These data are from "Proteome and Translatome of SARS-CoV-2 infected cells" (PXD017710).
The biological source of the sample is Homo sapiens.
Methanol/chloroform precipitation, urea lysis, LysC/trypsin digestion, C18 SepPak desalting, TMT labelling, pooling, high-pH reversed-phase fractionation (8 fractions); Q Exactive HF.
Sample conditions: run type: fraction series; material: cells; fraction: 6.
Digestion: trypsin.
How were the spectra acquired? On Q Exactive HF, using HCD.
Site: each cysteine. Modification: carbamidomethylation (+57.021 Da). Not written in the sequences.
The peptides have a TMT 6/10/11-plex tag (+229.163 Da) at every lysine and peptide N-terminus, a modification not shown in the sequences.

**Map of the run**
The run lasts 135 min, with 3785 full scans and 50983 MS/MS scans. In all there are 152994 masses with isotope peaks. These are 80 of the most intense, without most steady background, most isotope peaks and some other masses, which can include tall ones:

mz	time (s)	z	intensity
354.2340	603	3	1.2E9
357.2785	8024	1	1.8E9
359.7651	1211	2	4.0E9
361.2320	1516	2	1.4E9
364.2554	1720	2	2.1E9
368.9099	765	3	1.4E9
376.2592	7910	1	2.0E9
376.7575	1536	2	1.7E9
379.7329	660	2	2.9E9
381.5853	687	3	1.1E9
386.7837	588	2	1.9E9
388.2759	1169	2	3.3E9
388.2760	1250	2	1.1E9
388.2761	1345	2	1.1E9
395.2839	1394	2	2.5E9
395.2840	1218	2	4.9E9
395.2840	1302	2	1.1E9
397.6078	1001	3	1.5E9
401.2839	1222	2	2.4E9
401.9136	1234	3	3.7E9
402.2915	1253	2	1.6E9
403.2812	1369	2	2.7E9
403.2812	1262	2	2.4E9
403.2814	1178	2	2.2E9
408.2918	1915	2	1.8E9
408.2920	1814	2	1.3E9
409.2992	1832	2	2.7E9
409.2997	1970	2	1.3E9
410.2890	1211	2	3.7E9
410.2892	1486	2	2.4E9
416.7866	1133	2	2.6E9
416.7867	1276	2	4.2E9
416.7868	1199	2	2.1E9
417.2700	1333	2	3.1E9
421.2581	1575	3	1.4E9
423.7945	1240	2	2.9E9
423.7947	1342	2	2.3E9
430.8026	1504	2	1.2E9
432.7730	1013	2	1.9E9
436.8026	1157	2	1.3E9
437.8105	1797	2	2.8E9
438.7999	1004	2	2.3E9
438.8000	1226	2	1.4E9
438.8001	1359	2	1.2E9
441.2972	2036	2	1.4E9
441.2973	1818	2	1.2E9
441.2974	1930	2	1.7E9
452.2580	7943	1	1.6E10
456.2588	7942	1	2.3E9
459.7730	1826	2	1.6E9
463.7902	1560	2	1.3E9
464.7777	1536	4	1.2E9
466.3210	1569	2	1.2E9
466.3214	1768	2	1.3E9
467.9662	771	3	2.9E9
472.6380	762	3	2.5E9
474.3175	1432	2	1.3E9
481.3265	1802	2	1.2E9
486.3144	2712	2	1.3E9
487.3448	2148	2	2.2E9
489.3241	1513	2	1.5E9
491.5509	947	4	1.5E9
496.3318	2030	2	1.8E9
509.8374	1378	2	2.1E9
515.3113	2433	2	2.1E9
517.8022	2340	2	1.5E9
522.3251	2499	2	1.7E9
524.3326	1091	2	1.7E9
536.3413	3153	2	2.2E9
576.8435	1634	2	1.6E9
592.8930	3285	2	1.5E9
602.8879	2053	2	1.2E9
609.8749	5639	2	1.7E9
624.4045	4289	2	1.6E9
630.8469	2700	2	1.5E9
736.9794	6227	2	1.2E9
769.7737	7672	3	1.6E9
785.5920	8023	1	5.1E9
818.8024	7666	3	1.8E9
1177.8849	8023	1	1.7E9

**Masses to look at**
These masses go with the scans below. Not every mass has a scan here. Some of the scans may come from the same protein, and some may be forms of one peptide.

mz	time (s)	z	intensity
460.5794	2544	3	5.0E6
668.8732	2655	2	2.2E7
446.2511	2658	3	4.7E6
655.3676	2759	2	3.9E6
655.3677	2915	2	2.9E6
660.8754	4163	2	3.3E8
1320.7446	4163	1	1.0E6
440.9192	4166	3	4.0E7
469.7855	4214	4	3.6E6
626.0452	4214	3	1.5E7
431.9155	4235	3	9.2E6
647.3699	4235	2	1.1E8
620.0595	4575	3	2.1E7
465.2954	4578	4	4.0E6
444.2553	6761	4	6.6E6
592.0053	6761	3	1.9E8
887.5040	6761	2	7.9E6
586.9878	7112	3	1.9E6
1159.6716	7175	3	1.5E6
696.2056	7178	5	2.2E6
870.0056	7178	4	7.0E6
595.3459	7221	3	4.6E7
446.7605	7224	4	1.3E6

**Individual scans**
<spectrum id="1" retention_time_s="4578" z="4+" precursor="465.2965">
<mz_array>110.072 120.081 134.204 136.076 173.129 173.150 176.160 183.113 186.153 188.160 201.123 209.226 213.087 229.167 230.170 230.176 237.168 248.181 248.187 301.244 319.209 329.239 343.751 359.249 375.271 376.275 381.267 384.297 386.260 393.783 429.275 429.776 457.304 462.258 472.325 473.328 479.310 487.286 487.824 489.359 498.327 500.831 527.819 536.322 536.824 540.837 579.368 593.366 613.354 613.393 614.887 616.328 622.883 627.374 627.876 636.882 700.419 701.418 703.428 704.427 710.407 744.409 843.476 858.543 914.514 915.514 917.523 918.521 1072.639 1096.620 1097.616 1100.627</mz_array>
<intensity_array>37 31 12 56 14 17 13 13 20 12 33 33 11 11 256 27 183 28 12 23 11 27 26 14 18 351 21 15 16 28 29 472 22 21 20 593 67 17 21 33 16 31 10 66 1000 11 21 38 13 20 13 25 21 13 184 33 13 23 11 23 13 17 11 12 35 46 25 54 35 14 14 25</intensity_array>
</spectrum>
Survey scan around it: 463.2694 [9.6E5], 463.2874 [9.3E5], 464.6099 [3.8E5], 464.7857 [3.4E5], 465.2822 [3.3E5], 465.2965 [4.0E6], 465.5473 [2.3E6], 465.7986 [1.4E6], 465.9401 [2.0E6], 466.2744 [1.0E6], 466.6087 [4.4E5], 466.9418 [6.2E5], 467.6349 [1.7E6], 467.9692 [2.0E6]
Best hit: VKGDVDISLPK (90%) or VKGDVDVTLPK (10%)
The evidence is split between these peptides.
Source protein: Neuroblast differentiation-associated protein AHNAK (AHNAK, Q09666)
Ion assignments under the best match: {"b6^2": 536.824, "y2": 473.328, "b4^2": 429.776, "y1": 376.275, "whole tag": 230.170, "b8-H2O^2": 627.876, "y2^2": 237.168, "b5^2": 479.310, "b7^2": 593.366, "b6": 1072.639, "internal IS": 201.123, "b8^2": 636.882, "b1": 329.239, "b2^2": 343.751, "a1": 301.244, "y1-NH3": 359.249, "internal IS-CO": 173.129, "internal IS-H2O": 183.113, "b4": 858.543, "b6-H2O^2": 527.819}

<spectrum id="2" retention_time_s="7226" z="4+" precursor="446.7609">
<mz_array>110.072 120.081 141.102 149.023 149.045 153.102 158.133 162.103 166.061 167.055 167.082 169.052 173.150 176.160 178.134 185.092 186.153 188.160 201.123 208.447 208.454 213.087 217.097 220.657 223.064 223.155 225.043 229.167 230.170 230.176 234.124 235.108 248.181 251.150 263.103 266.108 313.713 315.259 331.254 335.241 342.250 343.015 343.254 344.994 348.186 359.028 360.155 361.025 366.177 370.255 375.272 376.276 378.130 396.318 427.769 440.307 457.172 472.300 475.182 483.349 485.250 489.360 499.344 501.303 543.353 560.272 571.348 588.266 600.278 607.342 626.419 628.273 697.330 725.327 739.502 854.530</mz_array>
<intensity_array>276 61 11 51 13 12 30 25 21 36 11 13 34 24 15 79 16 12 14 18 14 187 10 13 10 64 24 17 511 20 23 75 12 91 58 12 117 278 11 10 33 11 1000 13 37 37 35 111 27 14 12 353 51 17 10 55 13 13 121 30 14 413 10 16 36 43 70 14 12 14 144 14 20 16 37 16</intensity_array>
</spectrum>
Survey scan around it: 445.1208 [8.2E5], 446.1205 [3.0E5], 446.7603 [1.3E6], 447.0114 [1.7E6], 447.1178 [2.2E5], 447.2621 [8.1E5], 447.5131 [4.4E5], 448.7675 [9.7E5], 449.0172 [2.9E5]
Best hit: IPMPDFDLHLK (99%)
Source protein: Neuroblast differentiation-associated protein AHNAK (AHNAK, Q09666)
Ion assignments: {"b1": 343.254, "whole tag": 230.170, "y2": 489.360, "y1": 376.276, "a1": 315.259, "immonium H": 110.072, "internal PD": 213.087, "y3": 626.419, "internal PDFD": 475.182, "y3^2": 313.713, "internal LH": 251.150, "internal PD-CO": 185.092, "internal DF-CO": 235.108, "b3": 571.348, "internal LH-CO": 223.155, "immonium F": 120.081, "internal DF": 263.103, "b2": 440.307, "internal DFD": 378.130, "y4": 739.502, "a3": 543.353, "internal PDF": 360.155, "internal DLH": 366.177, "internal PDFDLH": 725.327, "y5": 854.530, "y6^2": 501.303, "y4^2": 370.255, "internal PDFDL": 588.266, "y8^2": 607.342, "y5^2": 427.769}

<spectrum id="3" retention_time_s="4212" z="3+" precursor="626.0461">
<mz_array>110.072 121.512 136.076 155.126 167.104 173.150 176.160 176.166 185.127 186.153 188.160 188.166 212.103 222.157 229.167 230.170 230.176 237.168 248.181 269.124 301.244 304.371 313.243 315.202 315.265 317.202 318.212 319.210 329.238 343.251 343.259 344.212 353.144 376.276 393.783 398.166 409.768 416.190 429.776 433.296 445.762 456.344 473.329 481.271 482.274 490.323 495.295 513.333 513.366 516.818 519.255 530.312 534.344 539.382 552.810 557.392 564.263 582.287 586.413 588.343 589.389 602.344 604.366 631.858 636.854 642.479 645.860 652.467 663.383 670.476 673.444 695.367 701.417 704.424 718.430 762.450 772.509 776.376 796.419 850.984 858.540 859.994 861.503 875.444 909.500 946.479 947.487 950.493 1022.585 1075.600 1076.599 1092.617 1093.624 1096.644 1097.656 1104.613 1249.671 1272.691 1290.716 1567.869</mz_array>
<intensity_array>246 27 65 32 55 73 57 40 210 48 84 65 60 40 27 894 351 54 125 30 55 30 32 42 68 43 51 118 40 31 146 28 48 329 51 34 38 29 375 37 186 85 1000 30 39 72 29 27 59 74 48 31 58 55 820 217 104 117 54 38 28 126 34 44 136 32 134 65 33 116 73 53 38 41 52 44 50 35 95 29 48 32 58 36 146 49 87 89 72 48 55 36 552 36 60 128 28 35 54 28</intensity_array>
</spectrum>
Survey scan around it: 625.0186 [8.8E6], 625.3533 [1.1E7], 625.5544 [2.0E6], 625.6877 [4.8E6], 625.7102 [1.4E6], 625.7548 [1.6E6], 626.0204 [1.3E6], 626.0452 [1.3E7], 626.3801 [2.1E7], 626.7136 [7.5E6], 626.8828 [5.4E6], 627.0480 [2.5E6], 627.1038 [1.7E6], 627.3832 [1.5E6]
Best hit: VKGDMDVSLPK (99%)
Source protein: Neuroblast differentiation-associated protein AHNAK (AHNAK, Q09666)
Ion assignments: {"y2": 473.329, "whole tag": 230.170, "b6^2": 552.810, "b4^2": 429.776, "y1": 376.276, "b8-H2O^2": 636.854, "b8^2": 645.860, "b6": 1104.613, "b7^2": 602.344, "y4": 673.444, "a1": 301.244, "b8": 1290.716, "y3": 586.413, "y2^2": 237.168, "y5": 772.509, "b4": 858.540, "b1": 329.238, "b8-H2O": 1272.691, "internal KGD": 530.312, "b5^2": 495.295}

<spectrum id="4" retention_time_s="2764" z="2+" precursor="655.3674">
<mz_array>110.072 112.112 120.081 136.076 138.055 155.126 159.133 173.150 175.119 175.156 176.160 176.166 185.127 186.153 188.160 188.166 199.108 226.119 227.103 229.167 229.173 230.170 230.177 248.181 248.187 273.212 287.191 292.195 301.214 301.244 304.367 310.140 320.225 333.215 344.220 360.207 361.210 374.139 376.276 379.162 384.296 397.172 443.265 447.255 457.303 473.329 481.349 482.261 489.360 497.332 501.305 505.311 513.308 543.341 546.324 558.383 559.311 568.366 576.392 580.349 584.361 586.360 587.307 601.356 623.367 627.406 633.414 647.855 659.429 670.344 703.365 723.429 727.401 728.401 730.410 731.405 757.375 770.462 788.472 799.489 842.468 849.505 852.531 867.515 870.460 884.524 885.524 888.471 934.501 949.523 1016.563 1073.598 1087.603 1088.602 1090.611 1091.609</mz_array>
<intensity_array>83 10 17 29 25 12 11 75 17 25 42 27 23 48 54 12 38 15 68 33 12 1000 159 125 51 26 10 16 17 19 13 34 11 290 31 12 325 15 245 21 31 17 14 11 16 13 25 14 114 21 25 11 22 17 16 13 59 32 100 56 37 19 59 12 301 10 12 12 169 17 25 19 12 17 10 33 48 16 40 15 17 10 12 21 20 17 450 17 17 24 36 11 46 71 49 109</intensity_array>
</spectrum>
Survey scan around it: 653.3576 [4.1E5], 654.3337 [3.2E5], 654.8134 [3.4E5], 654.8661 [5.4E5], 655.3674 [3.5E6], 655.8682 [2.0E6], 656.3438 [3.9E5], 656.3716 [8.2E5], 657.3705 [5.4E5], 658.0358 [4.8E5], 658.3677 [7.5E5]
Best hit: MPEM[Oxidation]SIK (98%)
Source protein: Neuroblast differentiation-associated protein AHNAK (AHNAK, Q09666)
Ion assignments: {"whole tag": 230.170, "y6-CH4SO": 885.524, "b1": 361.210, "parent-CH4SO^2": 623.367, "a1": 333.215, "y1": 376.276, "y4-CH4SO": 659.429, "y2": 489.360, "y3": 576.392, "b3": 587.307, "a3": 559.311, "b5-CH4SO": 757.375, "y5-CH4SO": 788.472, "y6": 949.523, "b6-CH4SO": 870.460, "y4": 723.429, "b4-CH4SO": 670.344, "internal PEM[Oxidation]": 374.139, "y3-H2O": 558.383}

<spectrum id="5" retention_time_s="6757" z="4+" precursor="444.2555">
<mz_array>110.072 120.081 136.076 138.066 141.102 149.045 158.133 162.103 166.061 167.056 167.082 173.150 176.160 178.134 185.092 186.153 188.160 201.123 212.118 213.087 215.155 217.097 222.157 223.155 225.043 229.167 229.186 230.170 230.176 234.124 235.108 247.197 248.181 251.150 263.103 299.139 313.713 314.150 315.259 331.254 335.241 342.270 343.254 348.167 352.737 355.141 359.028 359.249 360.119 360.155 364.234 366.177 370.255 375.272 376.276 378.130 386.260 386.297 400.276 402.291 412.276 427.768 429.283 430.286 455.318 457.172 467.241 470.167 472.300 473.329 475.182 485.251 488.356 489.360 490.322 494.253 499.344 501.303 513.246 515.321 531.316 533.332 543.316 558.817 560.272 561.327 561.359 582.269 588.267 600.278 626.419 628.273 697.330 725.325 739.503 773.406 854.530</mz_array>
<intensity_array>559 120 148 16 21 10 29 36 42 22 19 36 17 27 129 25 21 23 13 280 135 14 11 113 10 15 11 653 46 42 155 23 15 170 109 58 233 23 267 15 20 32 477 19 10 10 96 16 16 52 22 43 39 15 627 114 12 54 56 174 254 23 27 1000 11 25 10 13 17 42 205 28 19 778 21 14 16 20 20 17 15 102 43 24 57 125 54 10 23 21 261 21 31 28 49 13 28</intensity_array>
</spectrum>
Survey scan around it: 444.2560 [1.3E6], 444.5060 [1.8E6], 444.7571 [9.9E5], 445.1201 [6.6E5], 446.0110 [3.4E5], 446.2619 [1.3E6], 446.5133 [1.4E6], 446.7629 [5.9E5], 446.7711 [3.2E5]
Best hit: ISMPDFDLHLK (99%)
Source protein: Neuroblast differentiation-associated protein AHNAK (AHNAK, Q09666)
Ion assignments: {"b2": 430.286, "y2": 489.360, "whole tag": 230.170, "y1": 376.276, "immonium H": 110.072, "b1": 343.254, "internal PD": 213.087, "a1": 315.259, "y3": 626.419, "b2-H2O": 412.276, "y3^2": 313.713, "internal PDFD": 475.182, "a2": 402.291, "internal LH": 251.150, "internal DF-CO": 235.108, "internal PD-CO": 185.092, "b3": 561.327, "immonium F": 120.081, "internal DFD": 378.130, "internal LH-CO": 223.155, "internal DF": 263.103, "a3": 533.332, "internal PDF": 360.155, "y4": 739.503, "b3-H2O": 543.316, "internal DLH": 366.177, "y4^2": 370.255, "y5": 854.530, "internal PDFDLH": 725.325, "y7^2": 558.817, "internal PDFDL": 588.267, "y5^2": 427.768, "internal LHL": 364.234, "internal FDLH": 513.246, "y6^2": 501.303, "y1-NH3": 359.249, "b5": 773.406}

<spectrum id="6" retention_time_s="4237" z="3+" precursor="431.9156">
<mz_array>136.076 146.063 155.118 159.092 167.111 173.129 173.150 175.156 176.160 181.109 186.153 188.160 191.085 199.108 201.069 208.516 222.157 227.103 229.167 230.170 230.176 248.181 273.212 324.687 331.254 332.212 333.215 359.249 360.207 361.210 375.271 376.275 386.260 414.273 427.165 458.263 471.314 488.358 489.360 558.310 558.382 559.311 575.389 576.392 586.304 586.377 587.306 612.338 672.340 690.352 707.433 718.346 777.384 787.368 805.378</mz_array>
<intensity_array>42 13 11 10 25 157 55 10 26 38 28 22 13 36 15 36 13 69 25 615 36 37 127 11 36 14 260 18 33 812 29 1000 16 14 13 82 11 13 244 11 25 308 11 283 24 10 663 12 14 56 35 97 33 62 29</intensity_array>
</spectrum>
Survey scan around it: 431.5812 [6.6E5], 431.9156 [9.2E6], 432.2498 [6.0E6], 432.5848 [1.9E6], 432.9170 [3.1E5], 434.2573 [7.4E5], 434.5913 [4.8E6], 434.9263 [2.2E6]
Compared with scan 4, this peptide measures about 16.00 Da lighter. Shared peaks include that scan's b1, b3, y1, y2 and y3. Shifted by that mass: that scan's y4 to 707.433.
Best hit: MPEMSIK (99%)
Source protein: Neuroblast differentiation-associated protein AHNAK (AHNAK, Q09666)
Ion assignments: {"y1": 376.275, "b1": 361.210, "b3": 587.306, "whole tag": 230.170, "a3": 559.311, "y3": 576.392, "a1": 333.215, "y2": 489.360, "b4": 718.346, "b2": 458.263, "internal PE": 227.103, "b5-H2O": 787.368, "a4": 690.352, "internal PE-CO": 199.108, "y4": 707.433, "a5": 777.384, "b5": 805.378, "y3-H2O": 558.382, "y1-NH3": 359.249}

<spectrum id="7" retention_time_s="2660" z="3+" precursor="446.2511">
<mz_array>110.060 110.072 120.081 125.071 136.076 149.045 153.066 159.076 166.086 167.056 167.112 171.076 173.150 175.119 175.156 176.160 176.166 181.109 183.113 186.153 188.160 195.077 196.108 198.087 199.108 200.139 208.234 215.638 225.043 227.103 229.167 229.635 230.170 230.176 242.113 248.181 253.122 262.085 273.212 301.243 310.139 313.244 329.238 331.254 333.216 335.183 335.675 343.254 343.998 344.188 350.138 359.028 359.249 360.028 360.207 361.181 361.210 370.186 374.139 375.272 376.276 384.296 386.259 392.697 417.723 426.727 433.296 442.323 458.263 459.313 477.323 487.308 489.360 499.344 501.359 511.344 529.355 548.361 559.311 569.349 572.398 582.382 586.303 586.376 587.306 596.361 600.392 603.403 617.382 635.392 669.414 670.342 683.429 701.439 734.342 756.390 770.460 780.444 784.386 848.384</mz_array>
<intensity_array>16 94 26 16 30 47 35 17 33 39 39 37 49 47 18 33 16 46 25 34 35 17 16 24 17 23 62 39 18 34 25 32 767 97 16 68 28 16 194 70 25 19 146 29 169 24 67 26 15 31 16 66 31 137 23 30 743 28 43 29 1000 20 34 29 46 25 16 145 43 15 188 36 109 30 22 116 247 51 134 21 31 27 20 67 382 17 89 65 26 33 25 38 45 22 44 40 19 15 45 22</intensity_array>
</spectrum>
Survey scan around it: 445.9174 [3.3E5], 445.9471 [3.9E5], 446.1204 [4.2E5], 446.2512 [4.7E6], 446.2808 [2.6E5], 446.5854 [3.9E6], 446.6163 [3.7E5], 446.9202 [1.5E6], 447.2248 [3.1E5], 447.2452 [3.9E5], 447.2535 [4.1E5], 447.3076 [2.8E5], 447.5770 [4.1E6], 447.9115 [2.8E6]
Best hit: MPEM[Oxidation]NIK (99%)
Source protein: Neuroblast differentiation-associated protein AHNAK (AHNAK, Q09666)
Ion assignments: {"y1": 376.276, "whole tag": 230.170, "b1": 361.210, "b3": 587.306, "a1": 333.216, "a3": 559.311, "y2": 489.360, "y3-NH3": 586.376, "y3": 603.403, "b5-CH4SO": 784.386, "b4": 734.342, "internal PEM[Oxidation]": 374.139, "b2": 458.263, "b4-CH4SO": 670.342, "y1-NH3": 359.249, "b5": 848.384}

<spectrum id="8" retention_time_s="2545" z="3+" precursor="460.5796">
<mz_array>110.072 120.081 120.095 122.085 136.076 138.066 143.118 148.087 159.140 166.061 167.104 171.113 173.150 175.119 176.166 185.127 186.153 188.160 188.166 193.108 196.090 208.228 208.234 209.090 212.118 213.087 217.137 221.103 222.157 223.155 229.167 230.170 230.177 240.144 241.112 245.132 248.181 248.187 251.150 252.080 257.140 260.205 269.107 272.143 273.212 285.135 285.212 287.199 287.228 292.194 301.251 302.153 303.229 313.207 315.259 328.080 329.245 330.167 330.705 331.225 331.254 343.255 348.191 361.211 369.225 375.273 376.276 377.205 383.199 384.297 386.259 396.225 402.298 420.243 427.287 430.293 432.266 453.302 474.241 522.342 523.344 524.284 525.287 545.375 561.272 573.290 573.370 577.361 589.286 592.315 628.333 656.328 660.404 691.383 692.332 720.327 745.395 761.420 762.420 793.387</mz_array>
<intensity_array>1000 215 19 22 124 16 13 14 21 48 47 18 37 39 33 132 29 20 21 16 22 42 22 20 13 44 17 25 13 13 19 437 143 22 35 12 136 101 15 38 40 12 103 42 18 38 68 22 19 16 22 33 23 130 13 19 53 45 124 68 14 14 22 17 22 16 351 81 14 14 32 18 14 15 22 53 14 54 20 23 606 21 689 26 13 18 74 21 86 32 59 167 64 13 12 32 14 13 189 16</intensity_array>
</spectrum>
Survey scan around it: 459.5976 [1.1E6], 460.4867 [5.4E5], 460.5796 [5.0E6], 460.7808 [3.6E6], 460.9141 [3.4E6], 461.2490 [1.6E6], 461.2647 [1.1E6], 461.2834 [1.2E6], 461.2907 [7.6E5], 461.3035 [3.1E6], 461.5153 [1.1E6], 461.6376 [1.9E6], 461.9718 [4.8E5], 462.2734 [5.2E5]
Best hit: M[Oxidation]PDMHFK (95%)
Source protein: Neuroblast differentiation-associated protein AHNAK (AHNAK, Q09666)
Ion assignments: {"immonium H": 110.072, "b3-CH4SO": 525.287, "y2": 523.344, "whole tag": 230.170, "y1": 376.276, "immonium F": 120.081, "b4-CH4SO": 656.328, "y3^2": 330.705, "b3": 589.286, "b1": 377.205, "y3": 660.404, "b4": 720.327, "y4^2": 396.225, "b5-CH4SO": 793.387, "a4": 692.332}

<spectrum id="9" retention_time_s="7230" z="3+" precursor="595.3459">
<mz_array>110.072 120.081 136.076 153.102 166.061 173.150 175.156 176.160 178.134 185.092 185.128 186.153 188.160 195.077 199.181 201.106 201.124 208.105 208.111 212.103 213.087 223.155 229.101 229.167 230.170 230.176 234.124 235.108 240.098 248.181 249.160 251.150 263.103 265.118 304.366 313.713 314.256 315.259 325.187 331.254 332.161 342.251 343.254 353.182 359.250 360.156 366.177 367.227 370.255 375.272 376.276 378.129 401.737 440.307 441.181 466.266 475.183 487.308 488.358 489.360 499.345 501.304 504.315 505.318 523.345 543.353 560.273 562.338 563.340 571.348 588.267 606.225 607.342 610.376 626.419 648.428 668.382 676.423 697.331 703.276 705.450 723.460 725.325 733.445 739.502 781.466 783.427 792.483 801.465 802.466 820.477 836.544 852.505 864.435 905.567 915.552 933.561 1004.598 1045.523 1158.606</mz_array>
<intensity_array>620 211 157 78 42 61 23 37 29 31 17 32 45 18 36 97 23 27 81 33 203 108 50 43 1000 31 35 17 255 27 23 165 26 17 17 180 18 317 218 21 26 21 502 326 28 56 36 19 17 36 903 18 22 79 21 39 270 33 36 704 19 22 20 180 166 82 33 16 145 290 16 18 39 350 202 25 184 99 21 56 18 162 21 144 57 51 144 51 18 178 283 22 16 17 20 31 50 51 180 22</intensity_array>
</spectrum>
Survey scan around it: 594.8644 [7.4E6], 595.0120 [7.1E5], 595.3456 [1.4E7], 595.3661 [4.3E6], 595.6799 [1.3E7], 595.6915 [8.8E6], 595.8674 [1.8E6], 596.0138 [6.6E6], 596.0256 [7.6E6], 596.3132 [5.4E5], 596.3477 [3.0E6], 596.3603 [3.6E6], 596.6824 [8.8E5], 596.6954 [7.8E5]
Same neutral mass as scan 2, at another charge and at about the same time. Recurring here: scan 2's y1, y2, y3, y3^2, y4, y4^2, y6^2 and y8^2.
Best hit: IPMPDFDLHLK (99%)
Source protein: Neuroblast differentiation-associated protein AHNAK (AHNAK, Q09666)
Ion assignments: {"whole tag": 230.170, "y1": 376.276, "y2": 489.360, "immonium H": 110.072, "b1": 343.254, "a1": 315.259, "b3": 571.348, "internal PDFD": 475.183, "immonium F": 120.081, "internal PD": 213.087, "y3": 626.419, "y3^2": 313.713, "b7": 1045.523, "internal LH": 251.150, "b5": 783.427, "internal LH-CO": 223.155, "internal PM-CO": 201.106, "a3": 543.353, "b2": 440.307, "y4": 739.502, "internal PDF": 360.156, "internal PMPDFD": 703.276, "internal PM": 229.101, "y8^2": 607.342, "internal DLH": 366.177, "internal PD-CO": 185.092, "y1-NH3": 359.250, "internal DF": 263.103, "y6^2": 501.304, "b8": 1158.606, "internal PMPD": 441.181, "internal PDFDLH": 725.325, "internal DFD": 378.129, "internal DF-CO": 235.108, "y4^2": 370.255, "internal PDFDL": 588.267}

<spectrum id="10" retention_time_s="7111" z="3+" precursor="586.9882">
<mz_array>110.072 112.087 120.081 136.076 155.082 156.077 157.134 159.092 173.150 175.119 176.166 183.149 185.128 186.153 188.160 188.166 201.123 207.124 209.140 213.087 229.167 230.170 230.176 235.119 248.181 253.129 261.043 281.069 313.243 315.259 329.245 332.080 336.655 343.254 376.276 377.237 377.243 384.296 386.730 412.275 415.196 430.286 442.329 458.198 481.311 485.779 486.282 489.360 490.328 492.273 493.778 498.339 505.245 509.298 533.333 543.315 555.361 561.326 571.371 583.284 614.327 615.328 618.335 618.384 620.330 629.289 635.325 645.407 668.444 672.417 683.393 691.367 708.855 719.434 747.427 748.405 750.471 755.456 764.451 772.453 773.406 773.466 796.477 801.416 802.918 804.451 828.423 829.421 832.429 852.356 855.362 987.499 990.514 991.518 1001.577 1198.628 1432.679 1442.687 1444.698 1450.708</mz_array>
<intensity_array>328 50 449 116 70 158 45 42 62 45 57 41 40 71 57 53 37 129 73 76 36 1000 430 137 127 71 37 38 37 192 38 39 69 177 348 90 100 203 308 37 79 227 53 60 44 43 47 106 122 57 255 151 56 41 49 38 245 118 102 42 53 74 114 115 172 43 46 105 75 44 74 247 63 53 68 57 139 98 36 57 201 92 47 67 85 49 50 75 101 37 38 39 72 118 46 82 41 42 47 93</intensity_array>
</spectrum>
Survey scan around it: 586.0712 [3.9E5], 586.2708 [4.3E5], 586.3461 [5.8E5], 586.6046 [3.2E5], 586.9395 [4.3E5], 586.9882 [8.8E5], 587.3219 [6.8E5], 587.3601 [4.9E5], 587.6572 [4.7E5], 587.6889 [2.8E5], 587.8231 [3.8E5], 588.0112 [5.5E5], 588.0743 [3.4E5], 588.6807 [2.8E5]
Best hit: not identified

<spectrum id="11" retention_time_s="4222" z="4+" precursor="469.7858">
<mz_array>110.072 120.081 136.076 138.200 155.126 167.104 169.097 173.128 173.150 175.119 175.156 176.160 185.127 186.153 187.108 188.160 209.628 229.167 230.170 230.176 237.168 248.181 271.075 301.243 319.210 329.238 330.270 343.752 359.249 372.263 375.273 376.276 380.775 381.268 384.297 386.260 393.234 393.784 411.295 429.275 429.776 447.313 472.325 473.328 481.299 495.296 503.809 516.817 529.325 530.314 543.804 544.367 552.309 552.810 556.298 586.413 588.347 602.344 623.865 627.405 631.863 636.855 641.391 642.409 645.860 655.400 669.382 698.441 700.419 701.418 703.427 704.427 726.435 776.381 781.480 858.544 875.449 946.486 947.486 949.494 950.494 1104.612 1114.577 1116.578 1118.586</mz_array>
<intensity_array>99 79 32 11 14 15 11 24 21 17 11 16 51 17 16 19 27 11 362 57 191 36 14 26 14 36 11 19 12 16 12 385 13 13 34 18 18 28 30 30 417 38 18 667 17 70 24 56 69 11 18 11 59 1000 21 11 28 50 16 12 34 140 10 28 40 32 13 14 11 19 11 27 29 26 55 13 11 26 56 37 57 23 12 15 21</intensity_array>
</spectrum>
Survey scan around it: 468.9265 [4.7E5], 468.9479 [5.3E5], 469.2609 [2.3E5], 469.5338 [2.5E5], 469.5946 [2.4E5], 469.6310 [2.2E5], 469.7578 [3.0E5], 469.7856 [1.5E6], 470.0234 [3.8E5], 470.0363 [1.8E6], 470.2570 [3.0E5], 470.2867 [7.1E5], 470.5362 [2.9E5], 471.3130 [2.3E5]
Same neutral mass as scan 3, in a different charge state and at about the same time. The peaks in common include that scan's b6, b6^2, b7^2, b8^2, y1, y2, y2^2 and y3.
Best hit: VKGDMDVSLPK (99%)
Source protein: Neuroblast differentiation-associated protein AHNAK (AHNAK, Q09666)
Ion assignments: {"b6^2": 552.810, "y2": 473.328, "b4^2": 429.776, "y1": 376.276, "whole tag": 230.170, "y2^2": 237.168, "b8-H2O^2": 636.855, "b5^2": 495.296, "b7^2": 602.344, "b8^2": 645.860, "b1": 329.238, "a1": 301.243, "b6": 1104.612, "b2^2": 343.752, "b6-H2O^2": 543.804, "b3^2": 372.263, "internal VS": 187.108, "y8-NH3": 1116.578, "b4": 858.544, "y1-NH3": 359.249, "internal VS-H2O": 169.097, "y3": 586.413, "internal KGD": 530.314}

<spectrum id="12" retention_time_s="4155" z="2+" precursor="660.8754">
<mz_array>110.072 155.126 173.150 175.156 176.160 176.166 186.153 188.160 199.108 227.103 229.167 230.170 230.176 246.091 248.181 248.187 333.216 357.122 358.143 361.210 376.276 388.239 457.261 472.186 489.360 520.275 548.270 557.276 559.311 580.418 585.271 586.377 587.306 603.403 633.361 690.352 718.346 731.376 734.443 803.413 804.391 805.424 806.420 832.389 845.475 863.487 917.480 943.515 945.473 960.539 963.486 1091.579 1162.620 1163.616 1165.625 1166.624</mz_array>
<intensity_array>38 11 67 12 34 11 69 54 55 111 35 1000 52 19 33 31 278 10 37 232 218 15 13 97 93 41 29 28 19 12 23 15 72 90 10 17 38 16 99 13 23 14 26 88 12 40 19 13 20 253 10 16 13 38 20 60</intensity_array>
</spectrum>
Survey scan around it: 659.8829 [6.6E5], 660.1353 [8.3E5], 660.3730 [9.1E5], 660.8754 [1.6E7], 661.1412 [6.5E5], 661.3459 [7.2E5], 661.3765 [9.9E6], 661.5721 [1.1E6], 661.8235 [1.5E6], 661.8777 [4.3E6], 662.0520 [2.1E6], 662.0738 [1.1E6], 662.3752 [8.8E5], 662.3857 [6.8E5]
Compared with scan 7, the neutral mass is about 16.00 Da lighter. Shared peaks include scan 7's b1, b3, y1, y2 and y3. Shifted by that mass: scan 7's b4 to 718.346, b5 to 832.389.
Best hit: MPEMNIK (99%)
Source protein: Neuroblast differentiation-associated protein AHNAK (AHNAK, Q09666)
Ion assignments: {"whole tag": 230.170, "a1": 333.216, "y6": 960.539, "b1": 361.210, "y1": 376.276, "internal PE": 227.103, "y4": 734.443, "internal PEMN": 472.186, "y2": 489.360, "y3": 603.403, "b5": 832.389, "b3": 587.306, "internal PE-CO": 199.108, "y5": 863.487, "b4": 718.346, "internal PEM": 358.143, "internal PEMNI": 585.271, "a5": 804.391, "b6": 945.473, "a6": 917.480, "a3": 559.311, "internal MN": 246.091, "a4": 690.352, "y3-NH3": 586.377, "y6-NH3": 943.515, "y5-H2O": 845.475}

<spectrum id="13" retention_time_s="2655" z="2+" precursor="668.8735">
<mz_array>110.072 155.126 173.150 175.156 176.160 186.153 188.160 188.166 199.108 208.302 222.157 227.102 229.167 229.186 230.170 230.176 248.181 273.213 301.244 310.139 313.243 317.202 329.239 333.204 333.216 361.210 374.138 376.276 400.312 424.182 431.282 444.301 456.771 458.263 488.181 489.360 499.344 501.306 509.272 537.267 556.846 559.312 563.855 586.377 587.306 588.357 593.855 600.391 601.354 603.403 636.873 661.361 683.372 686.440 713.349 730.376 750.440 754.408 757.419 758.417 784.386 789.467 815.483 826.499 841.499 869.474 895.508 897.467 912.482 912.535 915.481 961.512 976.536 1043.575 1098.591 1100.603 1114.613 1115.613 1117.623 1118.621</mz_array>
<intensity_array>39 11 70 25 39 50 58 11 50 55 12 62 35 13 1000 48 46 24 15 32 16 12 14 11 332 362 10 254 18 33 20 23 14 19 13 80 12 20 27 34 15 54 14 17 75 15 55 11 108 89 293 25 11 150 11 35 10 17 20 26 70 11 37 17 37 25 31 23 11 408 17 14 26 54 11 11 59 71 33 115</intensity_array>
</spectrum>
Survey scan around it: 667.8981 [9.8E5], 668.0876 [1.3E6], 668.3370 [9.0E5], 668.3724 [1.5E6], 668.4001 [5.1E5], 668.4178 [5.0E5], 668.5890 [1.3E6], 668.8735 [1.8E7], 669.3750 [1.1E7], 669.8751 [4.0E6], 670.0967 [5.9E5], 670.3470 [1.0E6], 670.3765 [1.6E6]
The same neutral mass as scan 7, in a different charge state and at about the same time. The peaks in common include that scan's b1, b2, b3, y1, y2 and y3.
Best hit: MPEM[Oxidation]NIK (99%)
Source protein: Neuroblast differentiation-associated protein AHNAK (AHNAK, Q09666)
Ion assignments: {"whole tag": 230.170, "y6-CH4SO": 912.535, "b1": 361.210, "a1": 333.216, "parent-CH4SO^2": 636.873, "y1": 376.276, "y4-CH4SO": 686.440, "y3": 603.403, "y2": 489.360, "b3": 587.306, "b5-CH4SO": 784.386, "a3": 559.312, "y5-CH4SO": 815.483, "y6": 976.536, "b6-CH4SO": 897.467, "b2": 458.263, "y3-NH3": 586.377, "internal PEM[Oxidation]N": 488.181, "y4": 750.440, "internal PEM[Oxidation]": 374.138}

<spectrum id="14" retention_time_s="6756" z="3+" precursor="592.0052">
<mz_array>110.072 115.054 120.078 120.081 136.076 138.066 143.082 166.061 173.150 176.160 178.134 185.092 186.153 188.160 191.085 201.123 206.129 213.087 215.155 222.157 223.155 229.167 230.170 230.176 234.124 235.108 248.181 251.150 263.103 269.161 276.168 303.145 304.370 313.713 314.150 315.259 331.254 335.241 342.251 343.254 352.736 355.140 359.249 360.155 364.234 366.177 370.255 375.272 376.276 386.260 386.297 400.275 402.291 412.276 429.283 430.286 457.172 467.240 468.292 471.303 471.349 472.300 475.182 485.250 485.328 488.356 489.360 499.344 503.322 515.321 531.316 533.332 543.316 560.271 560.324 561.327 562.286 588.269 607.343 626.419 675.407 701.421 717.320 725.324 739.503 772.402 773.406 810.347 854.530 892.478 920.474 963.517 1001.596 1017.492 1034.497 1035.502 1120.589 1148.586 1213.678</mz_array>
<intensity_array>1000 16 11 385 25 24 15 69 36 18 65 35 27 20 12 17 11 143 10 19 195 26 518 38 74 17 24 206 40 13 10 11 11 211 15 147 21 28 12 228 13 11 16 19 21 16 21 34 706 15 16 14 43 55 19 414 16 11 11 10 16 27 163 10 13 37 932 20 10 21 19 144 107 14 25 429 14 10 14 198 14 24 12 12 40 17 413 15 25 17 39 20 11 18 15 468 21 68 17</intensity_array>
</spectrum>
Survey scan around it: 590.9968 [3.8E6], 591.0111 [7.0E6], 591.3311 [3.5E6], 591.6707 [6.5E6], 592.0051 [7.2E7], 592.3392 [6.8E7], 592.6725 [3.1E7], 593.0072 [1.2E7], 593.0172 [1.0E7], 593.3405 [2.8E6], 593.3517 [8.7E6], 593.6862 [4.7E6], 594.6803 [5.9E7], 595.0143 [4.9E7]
Same neutral mass as scan 5, in a different charge state and at about the same time. The peaks in common include that scan's b5, y1, y2, y3, y3^2, y4, y4^2 and y5.
Best hit: ISMPDFDLHLK (99%)
Source protein: Neuroblast differentiation-associated protein AHNAK (AHNAK, Q09666)
Ion assignments: {"immonium H": 110.072, "y2": 489.360, "y1": 376.276, "whole tag": 230.170, "b7": 1035.502, "b3": 561.327, "b2": 430.286, "b5": 773.406, "immonium F": 120.081, "b1": 343.254, "y3^2": 313.713, "internal LH": 251.150, "y3": 626.419, "internal LH-CO": 223.155, "internal PDFD": 475.182, "a1": 315.259, "a3": 533.332, "internal PD": 213.087, "b3-H2O": 543.316, "b8": 1148.586, "b2-H2O": 412.276, "a2": 402.291, "internal DF": 263.103, "y4": 739.503, "b6": 920.474, "internal PD-CO": 185.092, "y5": 854.530, "a8": 1120.589, "y4^2": 370.255, "internal LHL": 364.234, "internal PDF": 360.155, "b7-H2O": 1017.492, "y8": 1213.678, "internal DF-CO": 235.108, "a6": 892.478, "y1-NH3": 359.249, "internal DLH": 366.177, "y2-H2O": 471.349, "y8^2": 607.343, "internal PDFDLH": 725.324, "y6": 1001.596, "internal PDFDL": 588.269}

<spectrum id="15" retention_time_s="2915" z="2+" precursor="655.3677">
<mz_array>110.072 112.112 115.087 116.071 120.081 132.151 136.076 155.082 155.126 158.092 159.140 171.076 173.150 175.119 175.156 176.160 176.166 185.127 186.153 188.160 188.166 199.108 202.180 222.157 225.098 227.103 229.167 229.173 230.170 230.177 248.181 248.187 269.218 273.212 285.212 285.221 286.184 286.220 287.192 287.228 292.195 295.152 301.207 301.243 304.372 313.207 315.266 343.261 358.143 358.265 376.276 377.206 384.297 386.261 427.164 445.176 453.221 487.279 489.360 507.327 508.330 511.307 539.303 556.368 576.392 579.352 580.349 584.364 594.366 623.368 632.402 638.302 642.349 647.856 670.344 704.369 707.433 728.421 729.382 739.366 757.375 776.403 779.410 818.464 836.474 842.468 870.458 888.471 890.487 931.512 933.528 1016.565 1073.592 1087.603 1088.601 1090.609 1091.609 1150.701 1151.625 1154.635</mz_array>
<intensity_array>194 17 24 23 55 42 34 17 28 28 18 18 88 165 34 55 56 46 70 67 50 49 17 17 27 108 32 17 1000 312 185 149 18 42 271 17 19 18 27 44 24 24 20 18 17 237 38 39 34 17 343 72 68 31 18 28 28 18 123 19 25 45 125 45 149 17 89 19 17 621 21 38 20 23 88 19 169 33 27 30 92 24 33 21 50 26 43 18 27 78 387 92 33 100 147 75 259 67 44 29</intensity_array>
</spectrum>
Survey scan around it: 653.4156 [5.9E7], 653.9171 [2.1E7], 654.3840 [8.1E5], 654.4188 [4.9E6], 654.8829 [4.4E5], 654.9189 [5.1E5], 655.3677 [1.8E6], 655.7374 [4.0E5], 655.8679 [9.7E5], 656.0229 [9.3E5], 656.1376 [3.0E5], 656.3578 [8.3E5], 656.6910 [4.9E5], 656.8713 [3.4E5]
Same precursor as scan 4, but 3 min later. A modification may sit on another residue here, which would move the fragments between the two sites. The peaks in common include that scan's y1, y2 and y3.
Best hit: M[Oxidation]PEMSIK (99%)
Source protein: Neuroblast differentiation-associated protein AHNAK (AHNAK, Q09666)
Ion assignments: {"whole tag": 230.170, "parent-CH4SO^2": 623.368, "y6": 933.528, "y1": 376.276, "y4": 707.433, "y3": 576.392, "b3-CH4SO": 539.303, "y2": 489.360, "b5-CH4SO": 757.375, "b4-CH4SO": 670.344, "b1": 377.206, "y5": 836.474, "b6-CH4SO": 870.458, "y5-H2O": 818.464, "y1-H2O": 358.265}

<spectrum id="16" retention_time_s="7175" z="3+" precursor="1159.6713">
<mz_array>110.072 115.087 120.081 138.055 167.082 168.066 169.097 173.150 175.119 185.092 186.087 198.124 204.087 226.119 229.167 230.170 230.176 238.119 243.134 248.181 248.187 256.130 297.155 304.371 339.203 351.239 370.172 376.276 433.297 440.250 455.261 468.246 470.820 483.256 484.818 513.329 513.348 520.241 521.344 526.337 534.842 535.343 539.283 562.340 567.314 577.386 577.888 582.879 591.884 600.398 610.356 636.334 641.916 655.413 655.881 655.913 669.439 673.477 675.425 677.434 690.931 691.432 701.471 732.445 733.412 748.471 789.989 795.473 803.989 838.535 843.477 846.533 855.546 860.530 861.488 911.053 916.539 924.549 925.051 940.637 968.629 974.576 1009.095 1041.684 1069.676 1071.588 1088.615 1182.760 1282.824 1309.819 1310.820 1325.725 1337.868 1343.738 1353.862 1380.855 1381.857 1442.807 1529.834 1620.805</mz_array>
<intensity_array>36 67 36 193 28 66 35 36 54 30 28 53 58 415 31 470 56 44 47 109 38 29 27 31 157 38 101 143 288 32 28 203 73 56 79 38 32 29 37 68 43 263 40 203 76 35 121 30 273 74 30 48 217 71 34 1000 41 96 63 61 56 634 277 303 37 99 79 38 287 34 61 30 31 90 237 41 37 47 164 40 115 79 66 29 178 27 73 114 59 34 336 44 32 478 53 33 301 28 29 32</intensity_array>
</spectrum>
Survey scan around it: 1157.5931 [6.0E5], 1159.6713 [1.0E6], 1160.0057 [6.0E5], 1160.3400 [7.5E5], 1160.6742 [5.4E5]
Best hit: GGKPGLTIQAPQLEVSVPSANIEGLEGK (99%)
Source protein: Neuroblast differentiation-associated protein AHNAK (AHNAK, Q09666)
Ion assignments: {"b9^2": 655.913, "b10^2": 691.432, "y11": 1343.738, "whole tag": 230.170, "internal PQ": 226.119, "b9": 1310.820, "y5": 732.445, "b10": 1381.857, "y2": 433.297, "b12^2": 803.989, "b3": 701.471, "b8^2": 591.884, "b7^2": 535.343, "y6": 861.488, "y3": 562.340, "internal PQLE": 468.246, "b7": 1069.676, "b14^2": 925.051, "internal PQL": 339.203, "y1": 376.276, "b6": 968.629, "b8": 1182.760, "internal PSAN": 370.172, "a3": 673.477, "b13^2": 860.530, "y7": 974.576, "b6^2": 484.818, "internal PQLEV": 567.314, "y8": 1088.615, "b7-H2O^2": 526.337, "b16-H2O^2": 1009.095, "y4": 675.425, "y6-H2O": 843.477, "a9": 1282.824, "internal PSANI": 483.256, "a10": 1353.862, "internal PQ-CO": 198.124, "internal LE": 243.134, "y11-H2O": 1325.725, "internal PSA-H2O": 238.119, "a6": 940.637, "b12-NH3^2": 795.473, "b3^2": 351.239, "b14-NH3^2": 916.539, "internal AP": 169.097, "b5": 855.546, "b8-H2O^2": 582.879, "internal PGLTIQ": 610.356, "internal PS": 185.092, "y13": 1529.834, "internal PSA": 256.130, "a7": 1041.684, "y12": 1442.807, "internal AN": 186.087, "internal PS-H2O": 167.082, "internal QAP": 297.155, "y8-NH3": 1071.588}

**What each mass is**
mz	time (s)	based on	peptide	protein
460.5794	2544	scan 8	M[Oxidation]PDMHFK	AHNAK
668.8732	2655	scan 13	MPEM[Oxidation]NIK	AHNAK
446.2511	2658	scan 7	MPEM[Oxidation]NIK	AHNAK
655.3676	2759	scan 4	MPEM[Oxidation]SIK	AHNAK
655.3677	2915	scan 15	M[Oxidation]PEMSIK	AHNAK
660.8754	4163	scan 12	MPEMNIK	AHNAK
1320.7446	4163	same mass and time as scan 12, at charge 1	MPEMNIK	AHNAK
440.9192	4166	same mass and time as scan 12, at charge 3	MPEMNIK	AHNAK
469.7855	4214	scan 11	VKGDMDVSLPK	AHNAK
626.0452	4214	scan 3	VKGDMDVSLPK	AHNAK
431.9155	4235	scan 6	MPEMSIK	AHNAK
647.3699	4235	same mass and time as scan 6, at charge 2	MPEMSIK	AHNAK
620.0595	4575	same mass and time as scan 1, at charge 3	VKGDVDISLPK	AHNAK
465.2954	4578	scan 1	VKGDVDISLPK	AHNAK
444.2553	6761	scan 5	ISMPDFDLHLK	AHNAK
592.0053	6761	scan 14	ISMPDFDLHLK	AHNAK
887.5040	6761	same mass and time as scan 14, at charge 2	ISMPDFDLHLK	AHNAK
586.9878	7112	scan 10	unassigned	-
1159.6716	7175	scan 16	GGKPGLTIQAPQLEVSVPSANIEGLEGK	AHNAK
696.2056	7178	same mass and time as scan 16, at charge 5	GGKPGLTIQAPQLEVSVPSANIEGLEGK	AHNAK
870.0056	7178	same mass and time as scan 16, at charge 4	GGKPGLTIQAPQLEVSVPSANIEGLEGK	AHNAK
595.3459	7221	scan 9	IPMPDFDLHLK	AHNAK
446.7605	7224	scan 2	IPMPDFDLHLK	AHNAK

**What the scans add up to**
- Scans 1, 2, 3, 4, 5, 6, 7, 8, 9, 11, 12, 13, 14, 15 and 16: 8 peptides of Neuroblast differentiation-associated protein AHNAK (AHNAK, Q09666). These scans cover residues 342-369, 808-814, 1441-1447, 1912-1918, 2579-2589, 2963-2973, 2977-2987 and 3105-3115 of its 5890 residues.